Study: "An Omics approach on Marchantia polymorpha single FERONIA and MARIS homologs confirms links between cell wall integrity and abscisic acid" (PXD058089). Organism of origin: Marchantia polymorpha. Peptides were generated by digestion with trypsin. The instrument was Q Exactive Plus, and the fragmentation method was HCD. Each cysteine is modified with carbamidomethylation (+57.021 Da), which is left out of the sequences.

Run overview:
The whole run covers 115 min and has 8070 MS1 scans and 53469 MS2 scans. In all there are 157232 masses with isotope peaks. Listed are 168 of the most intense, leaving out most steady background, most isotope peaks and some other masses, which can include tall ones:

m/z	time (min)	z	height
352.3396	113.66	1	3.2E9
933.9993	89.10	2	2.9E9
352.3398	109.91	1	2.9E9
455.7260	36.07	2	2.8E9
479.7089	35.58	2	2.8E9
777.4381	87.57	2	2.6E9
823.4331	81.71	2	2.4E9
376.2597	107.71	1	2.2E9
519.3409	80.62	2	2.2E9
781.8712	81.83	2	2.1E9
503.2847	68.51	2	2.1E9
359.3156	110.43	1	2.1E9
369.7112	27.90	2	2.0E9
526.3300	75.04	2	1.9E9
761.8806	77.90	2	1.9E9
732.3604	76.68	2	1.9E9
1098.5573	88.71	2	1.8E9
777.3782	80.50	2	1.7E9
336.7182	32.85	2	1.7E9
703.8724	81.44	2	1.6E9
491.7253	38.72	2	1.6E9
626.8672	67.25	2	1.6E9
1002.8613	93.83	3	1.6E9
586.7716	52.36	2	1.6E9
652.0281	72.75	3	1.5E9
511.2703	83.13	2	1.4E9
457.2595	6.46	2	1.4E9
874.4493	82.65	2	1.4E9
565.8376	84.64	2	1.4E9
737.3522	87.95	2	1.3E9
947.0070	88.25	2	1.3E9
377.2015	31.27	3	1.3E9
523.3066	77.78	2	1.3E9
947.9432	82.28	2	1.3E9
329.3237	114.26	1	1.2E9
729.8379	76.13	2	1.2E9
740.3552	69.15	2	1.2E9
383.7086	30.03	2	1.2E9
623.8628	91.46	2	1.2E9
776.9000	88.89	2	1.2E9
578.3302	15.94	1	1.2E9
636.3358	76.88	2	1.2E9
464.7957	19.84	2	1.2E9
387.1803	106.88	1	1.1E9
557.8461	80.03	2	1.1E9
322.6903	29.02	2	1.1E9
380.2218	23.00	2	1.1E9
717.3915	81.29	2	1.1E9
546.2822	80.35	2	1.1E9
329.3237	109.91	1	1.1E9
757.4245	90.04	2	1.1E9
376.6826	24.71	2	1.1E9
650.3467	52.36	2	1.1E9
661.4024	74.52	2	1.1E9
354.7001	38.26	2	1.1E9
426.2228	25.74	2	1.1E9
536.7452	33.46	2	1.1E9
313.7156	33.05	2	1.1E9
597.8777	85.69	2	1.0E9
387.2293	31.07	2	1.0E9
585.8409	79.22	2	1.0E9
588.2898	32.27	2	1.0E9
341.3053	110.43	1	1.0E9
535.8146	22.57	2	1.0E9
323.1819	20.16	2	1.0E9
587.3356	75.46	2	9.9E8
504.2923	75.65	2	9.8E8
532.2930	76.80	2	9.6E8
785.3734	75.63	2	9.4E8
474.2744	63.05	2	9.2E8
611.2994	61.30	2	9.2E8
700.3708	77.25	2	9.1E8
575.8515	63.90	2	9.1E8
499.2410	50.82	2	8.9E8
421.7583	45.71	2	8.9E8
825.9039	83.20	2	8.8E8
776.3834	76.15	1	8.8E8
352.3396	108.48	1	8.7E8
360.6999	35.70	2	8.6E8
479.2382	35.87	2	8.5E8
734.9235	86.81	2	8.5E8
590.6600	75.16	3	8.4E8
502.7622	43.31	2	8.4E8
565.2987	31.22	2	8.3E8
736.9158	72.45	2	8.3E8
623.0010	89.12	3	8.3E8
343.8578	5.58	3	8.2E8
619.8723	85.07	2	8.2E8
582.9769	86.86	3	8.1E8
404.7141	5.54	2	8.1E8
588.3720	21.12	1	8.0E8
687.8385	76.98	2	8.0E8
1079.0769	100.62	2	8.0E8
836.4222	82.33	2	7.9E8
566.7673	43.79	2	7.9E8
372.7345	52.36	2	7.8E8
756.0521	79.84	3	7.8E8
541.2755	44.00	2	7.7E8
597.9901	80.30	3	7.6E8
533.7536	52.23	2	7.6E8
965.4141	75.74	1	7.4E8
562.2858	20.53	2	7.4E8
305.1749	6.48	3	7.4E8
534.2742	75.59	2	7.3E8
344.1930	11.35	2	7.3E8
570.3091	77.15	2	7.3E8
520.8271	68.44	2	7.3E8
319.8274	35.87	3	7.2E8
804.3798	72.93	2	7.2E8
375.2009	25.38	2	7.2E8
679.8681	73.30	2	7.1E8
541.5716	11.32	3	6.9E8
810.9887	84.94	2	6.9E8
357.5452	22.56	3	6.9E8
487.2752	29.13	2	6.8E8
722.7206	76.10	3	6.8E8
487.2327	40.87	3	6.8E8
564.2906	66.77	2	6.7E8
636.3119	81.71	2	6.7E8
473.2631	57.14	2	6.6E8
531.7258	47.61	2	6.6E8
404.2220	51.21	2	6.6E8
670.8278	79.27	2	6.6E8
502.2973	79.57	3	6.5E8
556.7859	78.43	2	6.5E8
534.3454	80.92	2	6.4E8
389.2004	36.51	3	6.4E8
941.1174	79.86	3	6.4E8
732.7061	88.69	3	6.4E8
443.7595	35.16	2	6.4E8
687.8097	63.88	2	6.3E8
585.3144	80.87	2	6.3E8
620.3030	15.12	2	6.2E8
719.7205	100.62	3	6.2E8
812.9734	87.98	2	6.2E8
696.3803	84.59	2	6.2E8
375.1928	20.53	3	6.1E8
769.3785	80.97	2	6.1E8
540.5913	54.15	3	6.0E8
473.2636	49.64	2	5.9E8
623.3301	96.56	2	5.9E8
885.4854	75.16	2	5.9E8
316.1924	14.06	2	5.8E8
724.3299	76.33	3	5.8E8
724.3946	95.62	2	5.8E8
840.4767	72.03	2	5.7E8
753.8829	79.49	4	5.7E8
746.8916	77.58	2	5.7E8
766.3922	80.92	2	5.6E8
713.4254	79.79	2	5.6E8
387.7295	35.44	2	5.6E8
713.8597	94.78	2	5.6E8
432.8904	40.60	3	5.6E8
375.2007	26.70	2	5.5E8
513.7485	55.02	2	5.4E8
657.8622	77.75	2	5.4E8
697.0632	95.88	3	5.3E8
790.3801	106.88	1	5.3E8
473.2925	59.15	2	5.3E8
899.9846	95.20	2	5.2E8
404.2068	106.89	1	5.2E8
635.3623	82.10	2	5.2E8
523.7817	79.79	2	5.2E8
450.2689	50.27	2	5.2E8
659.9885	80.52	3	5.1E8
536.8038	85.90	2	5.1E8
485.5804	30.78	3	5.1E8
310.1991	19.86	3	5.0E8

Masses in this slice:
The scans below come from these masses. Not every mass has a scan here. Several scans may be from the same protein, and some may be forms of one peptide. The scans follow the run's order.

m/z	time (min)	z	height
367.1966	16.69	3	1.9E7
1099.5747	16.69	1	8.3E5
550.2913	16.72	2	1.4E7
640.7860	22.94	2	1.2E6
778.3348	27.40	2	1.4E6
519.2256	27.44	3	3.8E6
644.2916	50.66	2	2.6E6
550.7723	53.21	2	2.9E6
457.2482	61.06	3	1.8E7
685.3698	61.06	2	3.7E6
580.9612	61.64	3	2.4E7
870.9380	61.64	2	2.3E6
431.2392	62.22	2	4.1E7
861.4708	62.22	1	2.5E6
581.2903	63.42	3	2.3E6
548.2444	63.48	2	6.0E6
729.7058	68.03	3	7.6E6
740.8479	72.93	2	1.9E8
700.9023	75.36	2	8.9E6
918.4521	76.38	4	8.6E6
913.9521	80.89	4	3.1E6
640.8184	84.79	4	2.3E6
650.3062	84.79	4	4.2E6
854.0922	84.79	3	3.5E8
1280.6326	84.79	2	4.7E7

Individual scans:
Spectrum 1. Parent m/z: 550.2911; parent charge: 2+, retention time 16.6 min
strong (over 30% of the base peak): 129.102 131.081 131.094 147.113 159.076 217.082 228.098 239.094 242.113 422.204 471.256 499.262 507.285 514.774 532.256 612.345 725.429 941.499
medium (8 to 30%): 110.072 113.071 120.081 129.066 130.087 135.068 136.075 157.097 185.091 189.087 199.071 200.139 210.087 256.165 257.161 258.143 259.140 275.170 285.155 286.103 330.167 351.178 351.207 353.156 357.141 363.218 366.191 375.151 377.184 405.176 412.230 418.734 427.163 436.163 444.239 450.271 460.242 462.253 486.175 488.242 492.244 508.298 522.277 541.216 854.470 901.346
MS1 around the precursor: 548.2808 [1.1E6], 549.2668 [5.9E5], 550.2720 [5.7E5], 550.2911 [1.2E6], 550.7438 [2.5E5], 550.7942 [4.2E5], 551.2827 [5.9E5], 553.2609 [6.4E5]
Peak annotations:
- y(1)-H2O, 129.10
- y(6), 725.43
- y(5), 612.35
- y(4), 499.26
- y(1), 147.11
- y(8), 941.50
- b(2), 159.08
- a(2), 131.08
- y(8)²⁺, 471.26
- int SE, 217.08
- b(3)-H2O, 228.10
- y(9)²⁺, 514.77
- y(3), 412.23
- y(7), 854.47
- y(2), 275.17
- y(1)-NH3, 130.09
- int SE-CO, 189.09
- y(2)-H2O, 257.16
- b(4)-H2O, 357.14
- y(8)-H2O²⁺, 462.25
- y(2)-NH3, 258.14
- int SEL, 330.17
- Imm-H, 110.07
- b(4), 375.15
- y(6)²⁺, 363.22
- y(7)-H2O²⁺, 418.73
- int SHQ, 353.16
- int SE-H2O, 199.07
Best match: ASSELLSHQK (0.99)
Source protein: Proteasome subunit alpha type (AXG93_138s1220, A0A176VNJ1)

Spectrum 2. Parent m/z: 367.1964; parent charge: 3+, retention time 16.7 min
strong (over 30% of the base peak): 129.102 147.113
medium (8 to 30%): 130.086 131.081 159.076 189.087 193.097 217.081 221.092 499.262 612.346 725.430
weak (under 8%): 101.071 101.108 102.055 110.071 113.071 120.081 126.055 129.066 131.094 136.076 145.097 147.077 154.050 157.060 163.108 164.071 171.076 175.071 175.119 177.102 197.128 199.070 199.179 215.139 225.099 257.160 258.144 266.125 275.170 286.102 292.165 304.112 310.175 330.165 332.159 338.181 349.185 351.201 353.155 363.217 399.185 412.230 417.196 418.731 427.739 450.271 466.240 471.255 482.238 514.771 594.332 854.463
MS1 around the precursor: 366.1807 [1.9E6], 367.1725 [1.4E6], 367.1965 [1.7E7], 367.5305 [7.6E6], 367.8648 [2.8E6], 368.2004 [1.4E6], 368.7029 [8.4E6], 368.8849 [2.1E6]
Same neutral mass as scan 1, in a different charge state and at about the same time. The peaks in common include scan 1's y(2), y(3), y(4), y(5), y(6), y(6)²⁺, y(8)²⁺ and y(9)²⁺.
Peak annotations:
- y(1), 147.11
- y(1)-H2O, 129.10
- y(1)-NH3, 130.09
- y(4), 499.26
- a(2), 131.08
- int SE, 217.08
- y(5), 612.35
- y(6), 725.43
- int SE-CO, 189.09
- b(2), 159.08
- int SSE-H2O, 286.10
- Imm-E, 102.06
- y(3), 412.23
- y(2), 275.17
- y(2)-NH3, 258.14
- int SH, 225.10
- int SS-H2O, 157.06
- int SS-CO, 147.08
- y(7)-H2O²⁺, 418.73
- int SS, 175.07
- int SSE, 304.11
- Imm-H, 110.07
- int SEL, 330.17
- int SHQ, 353.16
- y(2)-H2O, 257.16
- int HQ, 266.13
- y(6)²⁺, 363.22
- y(9)²⁺, 514.77
- y(8)²⁺, 471.26
- Imm-Q, 101.07
- int SE-H2O, 199.07
- int LSHQ, 466.24
- y(7)²⁺, 427.74
- int SSEL, 417.20
- int LSH, 338.18
- Imm-K, 101.11
- y(4)-NH3, 482.24
- y(5)-H2O, 594.33
Best match: ASSELLSHQK (0.99)
Source protein: Proteasome subunit alpha type (AXG93_138s1220, A0A176VNJ1)

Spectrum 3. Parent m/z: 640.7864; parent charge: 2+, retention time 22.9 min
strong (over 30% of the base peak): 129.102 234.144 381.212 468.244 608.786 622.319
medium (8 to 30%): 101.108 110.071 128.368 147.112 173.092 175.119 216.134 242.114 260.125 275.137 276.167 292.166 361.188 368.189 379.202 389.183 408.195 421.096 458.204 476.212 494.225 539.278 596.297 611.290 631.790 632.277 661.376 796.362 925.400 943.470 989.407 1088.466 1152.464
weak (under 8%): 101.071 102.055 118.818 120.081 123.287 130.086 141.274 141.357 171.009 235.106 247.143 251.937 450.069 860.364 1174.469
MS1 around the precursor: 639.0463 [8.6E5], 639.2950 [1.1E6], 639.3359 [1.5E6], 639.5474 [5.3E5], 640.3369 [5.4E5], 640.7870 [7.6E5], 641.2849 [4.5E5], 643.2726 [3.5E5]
Peak annotations:
- y(1)-H2O, 129.10
- precursor-CH4SO²⁺, 608.79
- y(8), 989.41
- y(9), 1152.46
- y(1), 147.11
- y(7)-CH4SO, 796.36
- y(9)-CH4SO, 1088.47
- precursor-NH3²⁺, 632.28
- a(1), 101.11
- b(2)-NH3, 275.14
- y(3), 408.20
- b(2), 292.17
- precursor-H2O²⁺, 631.79
- Imm-F, 120.08
- y(7), 860.36
- y(1)-NH3, 130.09
- Imm-E, 102.06
Best match: KYETFM(ox)GCTK (0.99)
Source protein: Proteasome subunit alpha type (AXG93_138s1220, A0A176VNJ1)

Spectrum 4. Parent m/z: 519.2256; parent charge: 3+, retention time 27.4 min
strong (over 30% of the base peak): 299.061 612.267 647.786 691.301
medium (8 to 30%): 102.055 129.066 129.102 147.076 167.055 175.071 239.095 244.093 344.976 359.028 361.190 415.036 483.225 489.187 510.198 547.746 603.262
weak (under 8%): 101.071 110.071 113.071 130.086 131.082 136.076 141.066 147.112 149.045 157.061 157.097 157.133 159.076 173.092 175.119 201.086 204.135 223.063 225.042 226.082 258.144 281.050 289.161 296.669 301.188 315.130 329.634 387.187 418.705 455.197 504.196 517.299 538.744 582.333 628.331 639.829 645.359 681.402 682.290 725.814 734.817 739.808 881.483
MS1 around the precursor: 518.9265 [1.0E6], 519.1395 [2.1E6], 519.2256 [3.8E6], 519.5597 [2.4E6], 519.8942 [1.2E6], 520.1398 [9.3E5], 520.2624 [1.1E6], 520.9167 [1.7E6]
Peak annotations:
- y(12)²⁺, 691.30
- y(10)²⁺, 612.27
- y(11)²⁺, 647.79
- y(9)²⁺, 547.75
- a(2), 147.08
- y(6)²⁺, 361.19
- b(2), 175.07
- Imm-E, 102.06
- y(10)-H2O²⁺, 603.26
- y(8)²⁺, 483.23
- b(3)-H2O, 244.09
- int SA-CO, 131.08
- y(7)²⁺, 418.71
- y(13)²⁺, 734.82
- int SA, 159.08
- b(2)-H2O, 157.06
- y(5)²⁺, 296.67
- y(1), 175.12
- y(12)-H2O²⁺, 682.29
- y(3), 289.16
- y(9)-H2O²⁺, 538.74
- y(13)-H2O²⁺, 725.81
- int AE, 201.09
- int AE-CO, 173.09
- b(4)-H2O, 315.13
- int SA-H2O, 141.07
Best match: SSSAEEEDEFRGGR (0.99)
Source protein: Glutamine amidotransferase domain-containing protein (AXG93_1660s1370, A0A176VR61)

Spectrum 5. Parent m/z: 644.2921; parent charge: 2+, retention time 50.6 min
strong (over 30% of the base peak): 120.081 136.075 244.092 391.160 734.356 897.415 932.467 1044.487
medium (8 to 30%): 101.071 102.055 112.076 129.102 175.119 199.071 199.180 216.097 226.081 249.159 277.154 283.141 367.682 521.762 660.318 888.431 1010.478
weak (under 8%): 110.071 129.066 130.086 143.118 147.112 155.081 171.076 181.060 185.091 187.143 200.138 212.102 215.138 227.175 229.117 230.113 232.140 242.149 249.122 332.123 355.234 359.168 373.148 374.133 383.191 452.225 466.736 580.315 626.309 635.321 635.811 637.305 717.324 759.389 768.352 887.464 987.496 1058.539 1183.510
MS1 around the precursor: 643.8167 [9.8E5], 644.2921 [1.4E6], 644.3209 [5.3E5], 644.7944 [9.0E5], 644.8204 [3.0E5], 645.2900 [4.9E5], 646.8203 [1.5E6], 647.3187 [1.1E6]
Peak annotations:
- y(6), 734.36
- b(2), 244.09
- b(3), 391.16
- y(7), 897.42
- Imm-F, 120.08
- y(8), 1044.49
- Imm-Y, 136.08
- a(2), 216.10
- y(1), 175.12
- y(6)²⁺, 367.68
- Imm-E, 102.06
- int PNA, 283.14
- b(2)-H2O, 226.08
- int PN, 212.10
- y(6)-NH3, 717.32
- y(3), 452.23
- y(5), 637.31
- b(3)-NH3, 374.13
- y(6)-NH3²⁺, 359.17
- b(3)-H2O, 373.15
Best match: NEFYPNAYNR (0.99)
Source protein: glucan 1,3-beta-glucosidase (MARPO_0180s0004, A0A2R6W1Y7)

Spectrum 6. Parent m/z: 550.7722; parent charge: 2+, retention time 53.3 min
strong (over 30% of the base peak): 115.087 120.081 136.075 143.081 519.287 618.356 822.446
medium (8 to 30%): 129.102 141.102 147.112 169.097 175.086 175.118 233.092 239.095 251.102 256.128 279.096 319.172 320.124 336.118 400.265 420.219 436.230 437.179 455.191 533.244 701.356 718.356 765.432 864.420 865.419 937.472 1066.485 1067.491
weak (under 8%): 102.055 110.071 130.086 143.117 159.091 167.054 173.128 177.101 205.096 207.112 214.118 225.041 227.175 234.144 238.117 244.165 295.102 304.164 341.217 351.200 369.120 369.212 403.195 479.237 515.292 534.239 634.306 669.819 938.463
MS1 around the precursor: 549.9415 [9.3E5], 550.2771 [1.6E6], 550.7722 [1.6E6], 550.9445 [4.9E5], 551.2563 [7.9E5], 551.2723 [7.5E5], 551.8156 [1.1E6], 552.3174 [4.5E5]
Peak annotations:
- Imm-Y, 136.08
- y(5), 519.29
- y(6), 618.36
- y(8), 822.45
- Imm-F, 120.08
- y(9), 937.47
- b(3), 336.12
- b(2), 279.10
- y(4), 420.22
- y(1), 175.12
- a(2), 251.10
- int DGF, 320.12
- y(3), 319.17
- int GF-CO, 177.10
- int GF, 205.10
- y(4)-NH3, 403.20
- int GFV, 304.16
Best match: YDGFVVTGSR (0.99)
Source protein: Glutamine amidotransferase domain-containing protein (AXG93_1660s1370, A0A176VR61)

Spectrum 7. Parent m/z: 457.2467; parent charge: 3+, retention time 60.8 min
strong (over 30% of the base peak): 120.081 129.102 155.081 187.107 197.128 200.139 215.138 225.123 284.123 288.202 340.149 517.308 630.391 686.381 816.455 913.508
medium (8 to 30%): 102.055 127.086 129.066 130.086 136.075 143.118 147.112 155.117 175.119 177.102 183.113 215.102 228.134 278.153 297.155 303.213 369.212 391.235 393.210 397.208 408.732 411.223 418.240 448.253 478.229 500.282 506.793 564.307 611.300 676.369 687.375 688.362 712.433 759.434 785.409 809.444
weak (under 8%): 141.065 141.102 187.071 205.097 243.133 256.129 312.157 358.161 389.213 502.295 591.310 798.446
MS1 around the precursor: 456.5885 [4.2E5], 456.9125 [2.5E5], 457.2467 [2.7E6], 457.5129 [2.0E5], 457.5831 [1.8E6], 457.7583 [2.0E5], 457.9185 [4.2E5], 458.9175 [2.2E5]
Peak annotations:
- y(7), 816.46
- a(2), 215.14
- int PGE, 284.12
- y(4), 517.31
- y(5), 630.39
- b(3)-H2O, 340.15
- b(2)-H2O, 225.12
- y(8), 913.51
- y(1)-H2O, 129.10
- y(2), 303.21
- y(6), 759.43
- y(3), 418.24
- y(4)-NH3, 500.28
- a(1), 102.06
- y(1), 147.11
- y(8)-H2O²⁺, 448.25
- y(7)²⁺, 408.73
- int PGEI, 397.21
- y(10)²⁺, 564.31
- y(9)²⁺, 506.79
- y(1)-NH3, 130.09
- b(6), 611.30
- b(2), 243.13
- y(7)-H2O, 798.45
- b(3), 358.16
- int DVP, 312.16
Best match: ELDVPGEIVDRK (0.90)
Source protein: Uncharacterized protein (Mp_1g01930, A0AAF6AKJ1)

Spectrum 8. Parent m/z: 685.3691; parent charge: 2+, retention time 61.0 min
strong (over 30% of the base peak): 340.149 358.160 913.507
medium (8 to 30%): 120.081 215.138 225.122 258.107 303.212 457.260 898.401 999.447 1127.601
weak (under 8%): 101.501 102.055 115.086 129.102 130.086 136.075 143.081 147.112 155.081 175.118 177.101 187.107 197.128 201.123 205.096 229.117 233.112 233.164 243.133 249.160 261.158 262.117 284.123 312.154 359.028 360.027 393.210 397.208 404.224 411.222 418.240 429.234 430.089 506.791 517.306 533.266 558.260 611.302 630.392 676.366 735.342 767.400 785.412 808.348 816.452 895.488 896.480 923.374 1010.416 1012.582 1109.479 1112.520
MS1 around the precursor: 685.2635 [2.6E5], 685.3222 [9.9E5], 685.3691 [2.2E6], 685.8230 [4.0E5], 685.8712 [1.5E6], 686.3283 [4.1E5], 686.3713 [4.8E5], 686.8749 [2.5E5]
Same neutral mass as scan 7, at another charge and at about the same time. Recurring here: scan 7's y(1), y(2), y(3), y(4), y(5), y(7), y(8) and y(9)²⁺.
Peak annotations:
- y(8), 913.51
- b(3)-H2O, 340.15
- b(3), 358.16
- y(8)²⁺, 457.26
- a(2), 215.14
- b(2)-H2O, 225.12
- y(10), 1127.60
- y(2), 303.21
- b(2), 243.13
- y(7), 816.45
- y(9)²⁺, 506.79
- y(1)-H2O, 129.10
- y(5), 630.39
- int VP, 197.13
- y(9), 1012.58
- precursor-H2O²⁺, 676.37
- a(1), 102.06
- int LD-CO, 201.12
- int DVP, 312.15
- y(4), 517.31
- y(1), 147.11
- int PGE, 284.12
- y(8)-NH3, 896.48
- y(8)-H2O, 895.49
- y(1)-NH3, 130.09
- int PGEI, 397.21
- int LD, 229.12
- y(3), 418.24
- int PG, 155.08
- b(6), 611.30
Best match: ELDVPGEIVDRK (0.99)
Source protein: Uncharacterized protein (Mp_1g01930, A0AAF6AKJ1)

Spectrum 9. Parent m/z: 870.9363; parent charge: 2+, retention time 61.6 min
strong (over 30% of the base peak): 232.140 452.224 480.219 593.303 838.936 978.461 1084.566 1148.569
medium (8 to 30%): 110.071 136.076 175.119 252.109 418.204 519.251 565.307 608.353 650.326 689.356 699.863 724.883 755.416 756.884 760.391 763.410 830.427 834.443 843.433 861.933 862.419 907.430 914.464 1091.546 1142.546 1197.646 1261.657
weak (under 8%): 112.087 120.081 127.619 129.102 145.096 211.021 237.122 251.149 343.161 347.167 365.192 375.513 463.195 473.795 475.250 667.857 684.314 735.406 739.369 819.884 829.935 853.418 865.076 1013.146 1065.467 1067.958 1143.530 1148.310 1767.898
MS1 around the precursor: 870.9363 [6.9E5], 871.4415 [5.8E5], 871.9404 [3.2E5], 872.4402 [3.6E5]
Peak annotations:
- y(12), 1148.57
- precursor-CH4SO²⁺, 838.94
- y(12)-CH4SO, 1084.57
- b(4), 480.22
- y(2), 232.14
- b(5), 593.30
- a(4), 452.22
- y(10), 978.46
- a(5), 565.31
- y(13), 1261.66
- y(10)-CH4SO, 914.46
- b(7), 763.41
- Imm-H, 110.07
- y(15)²⁺, 756.88
- precursor-H2O²⁺, 861.93
- precursor-NH3²⁺, 862.42
- b(6), 650.33
- int NH, 252.11
- y(1), 175.12
- y(7), 689.36
- y(14)²⁺, 699.86
- y(15)-CH4SO²⁺, 724.88
- y(9), 907.43
- y(9)-CH4SO, 843.43
- y(8), 760.39
- b(8), 834.44
- y(11), 1091.55
- y(4), 418.20
- y(5), 519.25
- int NHI, 365.19
- y(14)-CH4SO²⁺, 667.86
- b(3), 343.16
- int HI, 251.15
- b(4)-NH3, 463.20
- Imm-R-NH3, 112.09
- y(3), 347.17
Best match: IDNHIGIAM(ox)AGLTADGR (0.99)
Source protein: Proteasome subunit alpha type (AXG93_138s1220, A0A176VNJ1)

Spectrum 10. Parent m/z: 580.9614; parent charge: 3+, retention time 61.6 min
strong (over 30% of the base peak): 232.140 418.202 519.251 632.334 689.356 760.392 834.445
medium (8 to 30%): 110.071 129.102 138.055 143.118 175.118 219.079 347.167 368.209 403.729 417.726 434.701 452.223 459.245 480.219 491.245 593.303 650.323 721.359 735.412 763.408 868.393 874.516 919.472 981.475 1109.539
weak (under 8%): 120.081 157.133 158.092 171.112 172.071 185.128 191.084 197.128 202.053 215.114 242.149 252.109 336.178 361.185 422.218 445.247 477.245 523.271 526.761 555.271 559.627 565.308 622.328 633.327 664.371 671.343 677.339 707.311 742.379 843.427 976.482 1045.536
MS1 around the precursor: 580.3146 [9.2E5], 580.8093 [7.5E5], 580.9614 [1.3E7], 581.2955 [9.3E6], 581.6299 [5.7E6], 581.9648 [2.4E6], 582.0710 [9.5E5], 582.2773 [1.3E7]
The same neutral mass as scan 9, in a different charge state and at about the same time. Shared peaks include scan 9's b(8), y(1), y(2), y(3), y(4), y(5), y(7) and y(8).
Peak annotations:
- y(5), 519.25
- y(2), 232.14
- y(7), 689.36
- y(8), 760.39
- b(8), 834.45
- y(6), 632.33
- y(4), 418.20
- b(6), 650.32
- b(7), 763.41
- b(9)²⁺, 491.25
- b(4), 480.22
- int AM(ox), 219.08
- b(5), 593.30
- y(3), 347.17
- int IG-CO, 143.12
- b(11), 1109.54
- b(8)²⁺, 417.73
- y(1), 175.12
- a(7), 735.41
- b(9), 981.48
- a(4), 452.22
- Imm-H, 110.07
- y(7)-H2O, 671.34
- int AM(ox)-CO, 191.08
- y(7)-H2O²⁺, 336.18
- int GIA, 242.15
- y(8)-H2O, 742.38
- int IA-CO, 157.13
- y(2)-NH3, 215.11
- int IA, 185.13
- int IG, 171.11
- b(11)-CH4SO, 1045.54
- b(11)²⁺, 555.27
- y(1)-NH3, 158.09
- a(5), 565.31
- y(13)-H2O²⁺, 622.33
- b(10)²⁺, 526.76
- y(9)-CH4SO, 843.43
- precursor-CH4SO³⁺, 559.63
- int NH, 252.11
Best match: IDNHIGIAM(ox)AGLTADGR (0.99)
Source protein: Proteasome subunit alpha type (AXG93_138s1220, A0A176VNJ1)

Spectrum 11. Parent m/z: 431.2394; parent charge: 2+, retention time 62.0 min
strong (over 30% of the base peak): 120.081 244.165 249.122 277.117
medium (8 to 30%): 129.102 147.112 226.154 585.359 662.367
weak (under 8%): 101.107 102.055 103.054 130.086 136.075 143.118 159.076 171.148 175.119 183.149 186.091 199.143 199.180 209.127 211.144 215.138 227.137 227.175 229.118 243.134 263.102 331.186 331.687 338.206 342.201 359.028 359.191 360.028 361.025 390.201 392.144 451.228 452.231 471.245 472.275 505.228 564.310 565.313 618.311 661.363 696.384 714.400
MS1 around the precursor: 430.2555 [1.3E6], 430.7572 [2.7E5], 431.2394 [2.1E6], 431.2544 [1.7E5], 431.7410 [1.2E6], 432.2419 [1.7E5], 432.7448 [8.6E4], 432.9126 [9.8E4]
Peak annotations:
- y(2), 244.17
- Imm-F, 120.08
- b(2), 277.12
- a(2), 249.12
- y(5), 585.36
- y(2)-H2O, 226.15
- y(1), 147.11
- y(1)-H2O, 129.10
- y(6), 714.40
- int ILD, 342.20
- b(3), 390.20
- y(4), 472.28
- y(3), 359.19
- Imm-E, 102.06
- y(1)-NH3, 130.09
- int IL-CO, 199.18
- int IL, 227.18
- int LD, 229.12
- Imm-K, 101.11
- int EI-CO, 215.14
- int EI, 243.13
- y(2)-NH3, 227.14
- b(5), 618.31
- int EILD, 471.25
- y(6)-H2O, 696.38
Best match: FEILDPK (0.99)
Source protein: Proteasome subunit alpha type (AXG93_138s1220, A0A176VNJ1)

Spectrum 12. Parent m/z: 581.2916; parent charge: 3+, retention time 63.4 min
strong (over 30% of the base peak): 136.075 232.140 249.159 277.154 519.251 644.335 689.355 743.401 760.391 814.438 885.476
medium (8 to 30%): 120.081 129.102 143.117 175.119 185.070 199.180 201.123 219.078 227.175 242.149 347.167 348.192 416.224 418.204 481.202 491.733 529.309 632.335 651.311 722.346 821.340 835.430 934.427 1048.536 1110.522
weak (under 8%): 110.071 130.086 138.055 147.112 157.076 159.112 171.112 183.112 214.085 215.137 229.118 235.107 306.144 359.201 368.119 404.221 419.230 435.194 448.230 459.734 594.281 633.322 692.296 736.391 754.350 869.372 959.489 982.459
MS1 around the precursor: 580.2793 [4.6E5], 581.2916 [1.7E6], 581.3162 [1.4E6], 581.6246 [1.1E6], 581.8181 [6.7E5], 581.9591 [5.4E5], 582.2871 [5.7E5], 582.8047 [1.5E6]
Against scan 10, this peptide measures about 0.99 Da heavier. Shared peaks include that scan's y(1), y(2), y(3), y(4), y(5), y(6), y(7) and y(8). Shifted by that mass: that scan's b(4) to 481.20, b(5) to 594.28, b(6) to 651.31, b(8) to 835.43, b(9) to 982.46.
Peak annotations:
- y(5), 519.25
- y(2), 232.14
- y(7), 689.36
- y(8), 760.39
- y(4), 418.20
- y(6), 632.34
- b(8), 835.43
- y(1), 175.12
- a(2), 201.12
- b(6), 651.31
- b(11), 1110.52
- y(3), 347.17
- b(4), 481.20
- b(9)²⁺, 491.73
- int GIA, 242.15
- b(2), 229.12
- int DN(deam)H, 368.12
- b(9), 982.46
- Imm-H, 110.07
- b(5), 594.28
Best match: IDN(deam)HIGIAM(ox)AGLTADGR (0.95)
Source protein: Proteasome subunit alpha type (AXG93_138s1220, A0A176VNJ1)

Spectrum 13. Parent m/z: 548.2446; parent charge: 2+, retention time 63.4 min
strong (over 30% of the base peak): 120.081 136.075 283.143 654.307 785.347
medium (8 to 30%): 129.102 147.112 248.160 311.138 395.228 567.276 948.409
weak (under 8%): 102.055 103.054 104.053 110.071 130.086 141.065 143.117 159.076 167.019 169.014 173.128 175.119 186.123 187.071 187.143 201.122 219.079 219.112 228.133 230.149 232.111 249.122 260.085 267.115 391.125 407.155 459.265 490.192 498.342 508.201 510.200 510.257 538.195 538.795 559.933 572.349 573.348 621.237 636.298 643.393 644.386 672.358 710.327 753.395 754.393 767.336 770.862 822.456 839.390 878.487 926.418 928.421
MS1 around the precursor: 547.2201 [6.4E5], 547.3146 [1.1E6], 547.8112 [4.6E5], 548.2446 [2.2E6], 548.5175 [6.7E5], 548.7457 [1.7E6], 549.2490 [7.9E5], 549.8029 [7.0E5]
Peak annotations:
- Imm-F, 120.08
- a(2), 283.14
- Imm-Y, 136.08
- y(7), 785.35
- y(6), 654.31
- b(2), 311.14
- y(8), 948.41
- y(3), 395.23
- y(2), 248.16
- y(1)-H2O, 129.10
- y(1), 147.11
- y(5), 567.28
- Imm-M, 104.05
- int MSGD, 391.13
- y(7)-H2O, 767.34
- y(1)-NH3, 130.09
- int SGD, 260.09
- int SGDF, 407.16
- y(2)-H2O, 230.15
- y(6)-H2O, 636.30
- int FT, 249.12
- y(4), 510.26
- int MS, 219.08
Best match: FYMSGDFTK (0.99)
Source protein: Phytoene dehydrogenase (AXG93_2255s1080, A0A176W9U0)

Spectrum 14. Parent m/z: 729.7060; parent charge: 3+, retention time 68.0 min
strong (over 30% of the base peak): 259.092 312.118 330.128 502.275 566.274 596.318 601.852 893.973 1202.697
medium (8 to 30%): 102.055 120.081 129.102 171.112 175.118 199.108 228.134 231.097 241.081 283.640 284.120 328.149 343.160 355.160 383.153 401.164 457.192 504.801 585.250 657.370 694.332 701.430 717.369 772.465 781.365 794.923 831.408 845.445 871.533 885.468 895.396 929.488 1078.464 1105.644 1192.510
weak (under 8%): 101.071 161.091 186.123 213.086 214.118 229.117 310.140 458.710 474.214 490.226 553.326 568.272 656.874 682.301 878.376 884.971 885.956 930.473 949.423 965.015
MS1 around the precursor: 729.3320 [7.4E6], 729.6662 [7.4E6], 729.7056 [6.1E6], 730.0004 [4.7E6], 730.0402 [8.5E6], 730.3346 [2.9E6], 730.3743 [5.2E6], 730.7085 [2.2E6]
Peak annotations:
- y(17)²⁺, 893.97
- y(12)²⁺, 601.85
- b(3)-H2O, 312.12
- y(12), 1202.70
- int PPHVA, 502.28
- b(3), 330.13
- b(2), 259.09
- y(16)²⁺, 845.45
- y(8), 772.47
- int PTEEQ, 585.25
- a(2), 231.10
- y(11), 1105.64
- b(2)-H2O, 241.08
- y(15)²⁺, 794.92
- y(1), 175.12
- y(17)-NH3²⁺, 885.47
- b(4), 401.16
- y(13)-NH3²⁺, 657.37
- int PTEE, 457.19
- a(1), 102.06
- y(9), 871.53
- int VA, 171.11
- y(18)²⁺, 929.49
- b(4)-H2O, 383.15
- int PTE, 328.15
- int EQP, 355.16
- y(7), 701.43
- y(10)²⁺, 504.80
- int PT, 199.11
- y(17)-H2O²⁺, 884.97
- Imm-Q, 101.07
- int PTE-H2O, 310.14
- y(19)²⁺, 965.02
- y(3)-H2O²⁺, 186.12
- y(13)-H2O²⁺, 656.87
- y(11)²⁺, 553.33
- int PTEEQP, 682.30
Best match: EEAAPTEEQPPHVAAGALLTR (0.99)
Source protein: Proteasome subunit alpha type (AXG93_138s1220, A0A176VNJ1)

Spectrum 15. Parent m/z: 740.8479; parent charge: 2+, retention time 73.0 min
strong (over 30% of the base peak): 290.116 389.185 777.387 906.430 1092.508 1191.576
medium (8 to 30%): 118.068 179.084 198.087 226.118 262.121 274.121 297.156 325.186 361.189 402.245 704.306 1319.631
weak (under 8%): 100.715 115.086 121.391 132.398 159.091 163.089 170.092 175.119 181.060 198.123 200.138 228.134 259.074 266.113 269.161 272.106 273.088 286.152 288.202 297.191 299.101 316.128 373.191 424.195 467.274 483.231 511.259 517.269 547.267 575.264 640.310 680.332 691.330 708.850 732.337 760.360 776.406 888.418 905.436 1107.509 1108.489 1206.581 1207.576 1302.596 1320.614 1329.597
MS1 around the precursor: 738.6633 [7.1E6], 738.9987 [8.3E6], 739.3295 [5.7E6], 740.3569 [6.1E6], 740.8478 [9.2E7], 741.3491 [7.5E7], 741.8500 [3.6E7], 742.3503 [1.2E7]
Peak annotations: none made
Best match: unidentified

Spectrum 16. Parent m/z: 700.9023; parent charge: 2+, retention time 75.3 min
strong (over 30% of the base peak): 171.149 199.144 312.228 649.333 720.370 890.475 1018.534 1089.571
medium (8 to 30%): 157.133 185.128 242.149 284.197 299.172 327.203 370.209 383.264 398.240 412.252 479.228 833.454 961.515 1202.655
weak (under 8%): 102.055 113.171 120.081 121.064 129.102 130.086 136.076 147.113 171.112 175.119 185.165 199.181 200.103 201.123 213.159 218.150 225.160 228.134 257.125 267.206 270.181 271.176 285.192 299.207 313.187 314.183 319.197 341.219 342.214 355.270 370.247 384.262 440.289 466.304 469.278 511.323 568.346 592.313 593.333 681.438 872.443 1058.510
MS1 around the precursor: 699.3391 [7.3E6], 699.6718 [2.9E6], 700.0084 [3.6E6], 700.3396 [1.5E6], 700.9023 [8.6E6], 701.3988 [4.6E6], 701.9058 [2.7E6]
Peak annotations:
- b(2), 199.14
- y(11), 1018.53
- y(12), 1089.57
- y(9), 890.48
- a(2), 171.15
- y(7), 720.37
- b(3), 312.23
- y(6), 649.33
- y(13), 1202.66
- y(4), 479.23
- y(10), 961.52
- y(8), 833.45
- int IA, 185.13
- int IAG, 242.15
- int GAGL, 299.17
- int IA-CO, 157.13
- b(4), 383.26
- int VIA, 284.20
- y(1), 147.11
- y(3), 319.20
- int VI, 213.16
- y(1)-H2O, 129.10
- int VI-CO, 185.17
- y(5), 592.31
- b(7), 568.35
- int IAGA, 313.19
- int VIAG, 341.22
- y(2), 218.15
- b(5), 440.29
- a(4), 355.27
- b(6), 511.32
- int AGAG, 257.13
- y(1)-NH3, 130.09
- int GL, 171.11
- int AGA, 200.10
- y(2)-NH3, 201.12
Best match: VVIAGAGLAGLCTAK (0.99)
Source protein: Phytoene dehydrogenase (AXG93_2255s1080, A0A176W9U0)

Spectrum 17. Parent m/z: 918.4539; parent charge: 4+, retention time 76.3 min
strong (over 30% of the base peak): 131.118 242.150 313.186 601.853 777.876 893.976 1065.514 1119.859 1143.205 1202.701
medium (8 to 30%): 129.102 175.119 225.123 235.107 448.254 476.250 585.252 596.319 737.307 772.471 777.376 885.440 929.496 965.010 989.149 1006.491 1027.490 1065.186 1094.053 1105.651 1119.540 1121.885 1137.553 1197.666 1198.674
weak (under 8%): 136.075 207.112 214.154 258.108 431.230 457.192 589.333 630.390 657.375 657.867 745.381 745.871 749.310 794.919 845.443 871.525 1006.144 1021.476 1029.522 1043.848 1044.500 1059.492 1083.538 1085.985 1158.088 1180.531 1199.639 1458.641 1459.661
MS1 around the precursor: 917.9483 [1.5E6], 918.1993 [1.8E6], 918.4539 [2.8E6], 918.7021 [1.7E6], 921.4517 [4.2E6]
Peak annotations:
- b(2), 242.15
- y(12)²⁺, 601.85
- y(17)²⁺, 893.98
- b(3), 313.19
- y(32)³⁺, 1143.21
- y(30)³⁺ iso1, 1065.51
- y(12), 1202.70
- y(29)³⁺, 1027.49
- b(2)-NH3, 225.12
- y(30)³⁺, 1065.19
- y(18)²⁺, 929.50
- y(31)³⁺, 1119.54
- y(17)³⁺, 596.32
- y(11), 1105.65
- y(8), 772.47
- int PTEEQ, 585.25
- b(4), 476.25
- y(19)²⁺, 965.01
- y(28)³⁺, 989.15
- a(4), 448.25
- y(1), 175.12
- int AY, 235.11
- y(21)²⁺, 1094.05
- y(13)-NH3²⁺, 657.38
- y(20)²⁺, 1029.52
- Imm-Y, 136.08
- y(15)²⁺, 794.92
- a(2), 214.15
- y(16)²⁺, 845.44
- y(23)-H2O²⁺, 1199.64
- y(9), 871.53
- y(22)²⁺, 1158.09
- y(6), 630.39
- int PTEE, 457.19
- int AY-CO, 207.11
- b(5), 589.33
- int EQ, 258.11
Best match: LQAYIDSM(ox)EDATKEEAAPTEEQPPHVAAGALLTR via the M+2 peak (0.99)
Source protein: Proteasome subunit alpha type (AXG93_138s1220, A0A176VNJ1)

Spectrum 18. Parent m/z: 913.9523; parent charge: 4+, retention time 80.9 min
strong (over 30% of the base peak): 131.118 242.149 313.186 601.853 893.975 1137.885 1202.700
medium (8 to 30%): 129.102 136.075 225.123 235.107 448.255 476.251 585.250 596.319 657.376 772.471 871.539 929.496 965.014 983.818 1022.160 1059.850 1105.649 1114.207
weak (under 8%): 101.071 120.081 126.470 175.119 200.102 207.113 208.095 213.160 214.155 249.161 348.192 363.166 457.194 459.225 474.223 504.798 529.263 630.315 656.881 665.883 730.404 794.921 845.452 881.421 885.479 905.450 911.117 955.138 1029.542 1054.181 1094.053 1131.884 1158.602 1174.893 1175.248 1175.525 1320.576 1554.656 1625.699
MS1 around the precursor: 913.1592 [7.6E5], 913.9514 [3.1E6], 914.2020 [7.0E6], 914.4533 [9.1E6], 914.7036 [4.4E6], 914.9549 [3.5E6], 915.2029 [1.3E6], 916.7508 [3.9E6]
Compared with scan 14, this peptide measures about 1465.68 Da heavier. Recurring here: scan 14's y(11), y(12), y(12)²⁺, y(15)²⁺, y(16)²⁺, y(17)²⁺, y(18)²⁺ and y(19)²⁺.
Peak annotations:
- b(2), 242.15
- y(12)²⁺, 601.85
- y(17)²⁺, 893.98
- b(3), 313.19
- y(32)³⁺, 1137.89
- y(12), 1202.70
- y(30)³⁺, 1059.85
- y(29)³⁺, 1022.16
- y(31)³⁺, 1114.21
- b(2)-NH3, 225.12
- y(8), 772.47
- y(17)³⁺, 596.32
- y(18)²⁺, 929.50
- int PTEEQ, 585.25
- y(11), 1105.65
- y(28)³⁺, 983.82
- y(13)-NH3²⁺, 657.38
- b(4), 476.25
- Imm-Y, 136.08
- a(4), 448.26
- y(19)²⁺, 965.01
- int AY, 235.11
- y(9), 871.54
- y(21)²⁺, 1094.05
- int AY-CO, 207.11
- int PTEE, 457.19
- a(2), 214.16
- y(20)²⁺, 1029.54
- int AYI, 348.19
- y(1), 175.12
- y(10)²⁺, 504.80
- int QAY, 363.17
- y(14)²⁺, 730.40
- y(15)²⁺, 794.92
- y(26)³⁺, 911.12
- y(13)²⁺, 665.88
- int QA, 200.10
- b(4)-NH3, 459.23
- Imm-Q, 101.07
- y(16)²⁺, 845.45
- y(13)-H2O²⁺, 656.88
- b(12)-H2O, 1320.58
Best match: LQAYIDSMEDATKEEAAPTEEQPPHVAAGALLTR (0.99)
Source protein: Proteasome subunit alpha type (AXG93_138s1220, A0A176VNJ1)

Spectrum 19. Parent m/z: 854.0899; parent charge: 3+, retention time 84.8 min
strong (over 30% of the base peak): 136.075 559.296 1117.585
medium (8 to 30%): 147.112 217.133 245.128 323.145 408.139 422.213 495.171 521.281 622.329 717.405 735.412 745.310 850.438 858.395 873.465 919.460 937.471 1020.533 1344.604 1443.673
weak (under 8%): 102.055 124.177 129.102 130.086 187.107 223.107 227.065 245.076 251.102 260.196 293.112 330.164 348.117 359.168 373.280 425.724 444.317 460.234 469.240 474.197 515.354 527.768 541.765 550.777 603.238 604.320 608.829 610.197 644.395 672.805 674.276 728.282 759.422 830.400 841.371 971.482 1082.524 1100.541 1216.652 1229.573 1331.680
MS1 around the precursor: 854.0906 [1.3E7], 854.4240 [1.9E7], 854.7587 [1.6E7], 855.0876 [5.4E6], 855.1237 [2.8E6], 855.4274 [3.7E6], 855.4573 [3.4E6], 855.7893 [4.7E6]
Peak annotations:
- y(10), 1117.59
- y(10)²⁺, 559.30
- Imm-Y, 136.08
- b(12), 1344.60
- b(5), 521.28
- b(9), 937.47
- b(4), 422.21
- b(9)-H2O, 919.46
- b(8), 850.44
- b(7)-H2O, 717.41
- y(8), 873.47
- int YED, 408.14
- int PF-CO, 217.13
- b(6), 622.33
- y(9), 1020.53
- b(7), 735.41
- b(13), 1443.67
- b(3), 323.15
- y(1), 147.11
- int PF, 245.13
- int DSYE, 495.17
- int PFND, 474.20
- int ED, 245.08
- b(9)-H2O²⁺, 460.23
- b(10)-H2O, 1082.52
- b(9)²⁺, 469.24
- y(2), 260.20
- int YE, 293.11
- b(6)-H2O, 604.32
- int SY-CO, 223.11
- b(10)-H2O²⁺, 541.77
- int SY, 251.10
- y(6), 644.40
- int PFN, 359.17
- b(10), 1100.54
- y(5), 515.35
- Imm-E, 102.06
- y(4), 444.32
- int PFNDE, 603.24
- b(12)²⁺, 672.81
- y(7), 759.42
- y(12), 1331.68
- b(11), 1229.57
- y(1)-H2O, 129.10
- y(3), 373.28
- int PFNDEA, 674.28
- y(11)²⁺, 608.83
- y(1)-NH3, 130.09
- int ED-H2O, 227.07
- y(11), 1216.65
- int TID, 330.16
- b(8)²⁺, 425.72
Best match: NAHVVTIDSYEDVPFNDEAALLK (0.99)
Source protein: Granulins domain-containing protein (AXG93_223s1220, A0A176W807)

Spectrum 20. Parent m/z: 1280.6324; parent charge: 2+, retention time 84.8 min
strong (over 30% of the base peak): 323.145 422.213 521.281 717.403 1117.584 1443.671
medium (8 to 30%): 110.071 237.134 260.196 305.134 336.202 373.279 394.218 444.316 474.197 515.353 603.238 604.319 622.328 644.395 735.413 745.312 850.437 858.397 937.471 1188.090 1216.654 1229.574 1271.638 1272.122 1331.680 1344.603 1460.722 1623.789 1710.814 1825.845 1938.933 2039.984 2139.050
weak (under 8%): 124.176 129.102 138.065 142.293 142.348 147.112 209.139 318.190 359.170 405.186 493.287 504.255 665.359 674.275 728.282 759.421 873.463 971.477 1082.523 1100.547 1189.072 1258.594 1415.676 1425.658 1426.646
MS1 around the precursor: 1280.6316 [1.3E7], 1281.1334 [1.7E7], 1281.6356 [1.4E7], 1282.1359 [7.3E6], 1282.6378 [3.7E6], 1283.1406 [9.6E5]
The same neutral mass as scan 19, at another charge and at about the same time. Shared peaks include that scan's y(4), y(5), y(6), y(7), y(8), y(10), y(11) and y(12).
Peak annotations:
- b(4), 422.21
- y(10), 1117.58
- b(3), 323.15
- b(5), 521.28
- b(13), 1443.67
- b(7)-H2O, 717.40
- b(6), 622.33
- y(11), 1216.65
- b(12), 1344.60
- y(16), 1825.85
- b(8), 850.44
- b(3)-H2O, 305.13
- b(6)-H2O, 604.32
- Imm-H, 110.07
- precursor-NH3²⁺, 1272.12
- b(7), 735.41
- y(18), 2039.98
- y(21)²⁺, 1188.09
- int HV, 237.13
- y(15), 1710.81
- y(6), 644.40
- a(4), 394.22
- y(4), 444.32
- y(2), 260.20
- y(3), 373.28
- y(13), 1460.72
- y(19), 2139.05
- y(12), 1331.68
- y(5), 515.35
- b(9), 937.47
- int HVV, 336.20
- b(11), 1229.57
- int PFND, 474.20
- y(17), 1938.93
- int PFNDE, 603.24
- y(14), 1623.79
- a(5), 493.29
- int PFNDEA, 674.28
- b(10)-H2O, 1082.52
- y(1), 147.11
- y(7), 759.42
- y(8), 873.46
- int HV-CO, 209.14
- b(4)-NH3, 405.19
- b(13)-NH3, 1426.65
- b(5)-NH3, 504.26
- int PFN, 359.17
- b(13)-H2O, 1425.66
- a(13), 1415.68
- y(1)-H2O, 129.10
Best match: NAHVVTIDSYEDVPFNDEAALLK (0.99)
Source protein: Granulins domain-containing protein (AXG93_223s1220, A0A176W807)

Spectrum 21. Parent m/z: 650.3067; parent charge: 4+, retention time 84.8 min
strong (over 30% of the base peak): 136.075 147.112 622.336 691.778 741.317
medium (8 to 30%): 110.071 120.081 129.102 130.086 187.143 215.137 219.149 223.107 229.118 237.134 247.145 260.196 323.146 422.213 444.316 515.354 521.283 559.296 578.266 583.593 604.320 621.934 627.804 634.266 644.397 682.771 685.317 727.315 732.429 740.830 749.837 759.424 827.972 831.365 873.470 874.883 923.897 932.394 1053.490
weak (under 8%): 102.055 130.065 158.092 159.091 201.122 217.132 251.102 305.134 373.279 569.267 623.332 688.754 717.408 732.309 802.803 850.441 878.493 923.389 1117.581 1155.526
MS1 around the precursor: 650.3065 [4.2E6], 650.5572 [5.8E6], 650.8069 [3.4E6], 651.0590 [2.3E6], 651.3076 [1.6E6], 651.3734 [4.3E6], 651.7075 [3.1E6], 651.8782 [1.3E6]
Against scan 20, this peptide measures about 37.95 Da heavier. The peaks in common include that scan's y(2), y(3), y(4), y(5), y(6), y(7), y(8) and y(10).
Peak annotations:
- b(12)²⁺, 691.78
- Imm-Y, 136.08
- y(1), 147.11
- b(13)²⁺, 741.32
- b(6), 622.34
- y(1)-H2O, 129.10
- b(6)-H2O, 604.32
- b(5), 521.28
- Imm-F, 120.08
- b(4), 422.21
- b(3), 323.15
- y(1)-NH3, 130.09
- y(2), 260.20
- Imm-H, 110.07
- y(16)²⁺, 932.39
- y(8), 873.47
- y(15)²⁺, 874.88
- y(13)²⁺, 749.84
- y(6), 644.40
- y(12)²⁺, 685.32
- y(5), 515.35
- b(12)-H2O²⁺, 682.77
- y(13)-H2O²⁺, 740.83
- y(7), 759.42
- y(3)²⁺, 187.14
- y(10)²⁺, 559.30
- int SY-CO, 223.11
- y(14)²⁺, 831.37
- y(4), 444.32
- y(16)-NH3²⁺, 923.90
- int TI, 215.14
- int HV, 237.13
- int ID, 229.12
- b(13)-H2O²⁺, 732.31
- b(3)-H2O, 305.13
- y(3), 373.28
- b(8), 850.44
- a(2), 158.09
- Imm-E, 102.06
- int VT, 201.12
- y(16)-H2O²⁺, 923.39
- y(10), 1117.58
- int SY, 251.10
- b(7)-H2O, 717.41
Best match: NAHVVTIDSYEDVPFNDEAALLK and a calcium ion in place of two protons (+37.947 Da), position not fixed by the fragments (0.90)
Source protein: Granulins domain-containing protein (AXG93_223s1220, A0A176W807)

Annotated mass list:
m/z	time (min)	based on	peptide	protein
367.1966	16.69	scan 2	ASSELLSHQK	Proteasome subunit alpha type (A0A176VNJ1)
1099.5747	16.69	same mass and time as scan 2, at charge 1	ASSELLSHQK	Proteasome subunit alpha type (A0A176VNJ1)
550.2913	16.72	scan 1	ASSELLSHQK	Proteasome subunit alpha type (A0A176VNJ1)
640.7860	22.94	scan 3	KYETFM(ox)GCTK	Proteasome subunit alpha type (A0A176VNJ1)
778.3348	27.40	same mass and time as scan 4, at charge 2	SSSAEEEDEFRGGR	Glutamine amidotransferase domain-containing protein (A0A176VR61)
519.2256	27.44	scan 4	SSSAEEEDEFRGGR	Glutamine amidotransferase domain-containing protein (A0A176VR61)
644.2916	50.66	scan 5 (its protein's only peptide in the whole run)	NEFYPNAYNR	glucan 1,3-beta-glucosidase (A0A2R6W1Y7) (rests on one peptide)
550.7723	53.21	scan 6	YDGFVVTGSR	Glutamine amidotransferase domain-containing protein (A0A176VR61)
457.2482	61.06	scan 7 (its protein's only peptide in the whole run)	ELDVPGEIVDRK	Uncharacterized protein (A0AAF6AKJ1) (rests on one peptide)
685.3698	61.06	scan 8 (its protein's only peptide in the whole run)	ELDVPGEIVDRK	Uncharacterized protein (A0AAF6AKJ1) (rests on one peptide)
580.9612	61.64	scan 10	IDNHIGIAM(ox)AGLTADGR	Proteasome subunit alpha type (A0A176VNJ1)
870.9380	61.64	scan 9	IDNHIGIAM(ox)AGLTADGR	Proteasome subunit alpha type (A0A176VNJ1)
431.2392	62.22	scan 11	FEILDPK	Proteasome subunit alpha type (A0A176VNJ1)
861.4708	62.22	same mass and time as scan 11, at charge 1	FEILDPK	Proteasome subunit alpha type (A0A176VNJ1)
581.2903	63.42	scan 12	IDN(deam)HIGIAM(ox)AGLTADGR	Proteasome subunit alpha type (A0A176VNJ1)
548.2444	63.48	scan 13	FYMSGDFTK	Phytoene dehydrogenase (A0A176W9U0)
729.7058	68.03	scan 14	EEAAPTEEQPPHVAAGALLTR	Proteasome subunit alpha type (A0A176VNJ1)
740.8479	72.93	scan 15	unknown	-
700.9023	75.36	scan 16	VVIAGAGLAGLCTAK	Phytoene dehydrogenase (A0A176W9U0)
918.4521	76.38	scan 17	LQAYIDSM(ox)EDATKEEAAPTEEQPPHVAAGALLTR via the M+2 peak	Proteasome subunit alpha type (A0A176VNJ1)
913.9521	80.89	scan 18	LQAYIDSMEDATKEEAAPTEEQPPHVAAGALLTR	Proteasome subunit alpha type (A0A176VNJ1)
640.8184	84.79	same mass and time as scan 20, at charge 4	NAHVVTIDSYEDVPFNDEAALLK	Granulins domain-containing protein (A0A176W807)
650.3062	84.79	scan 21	NAHVVTIDSYEDVPFNDEAALLK with a calcium ion in place of two protons (+37.947 Da) (unlocalised)	Granulins domain-containing protein (A0A176W807)
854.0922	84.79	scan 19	NAHVVTIDSYEDVPFNDEAALLK	Granulins domain-containing protein (A0A176W807)
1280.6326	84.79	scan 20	NAHVVTIDSYEDVPFNDEAALLK	Granulins domain-containing protein (A0A176W807)

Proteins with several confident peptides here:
- Scans 1, 2, 3, 9, 10, 11, 12, 14, 17 and 18: 6 peptides of Proteasome subunit alpha type (AXG93_138s1220, A0A176VNJ1). These scans cover residues 52-61, 66-82, 175-184, 220-226 and 228-261 of its 281 residues.
- Scans 4 and 6: 2 peptides of Glutamine amidotransferase domain-containing protein (AXG93_1660s1370, A0A176VR61). These scans cover residues 124-137 and 191-200 of its 402 residues.
- Scans 13 and 16: 2 peptides of Phytoene dehydrogenase (AXG93_2255s1080, A0A176W9U0). These scans cover residues 111-125 and 530-538 of its 580 residues.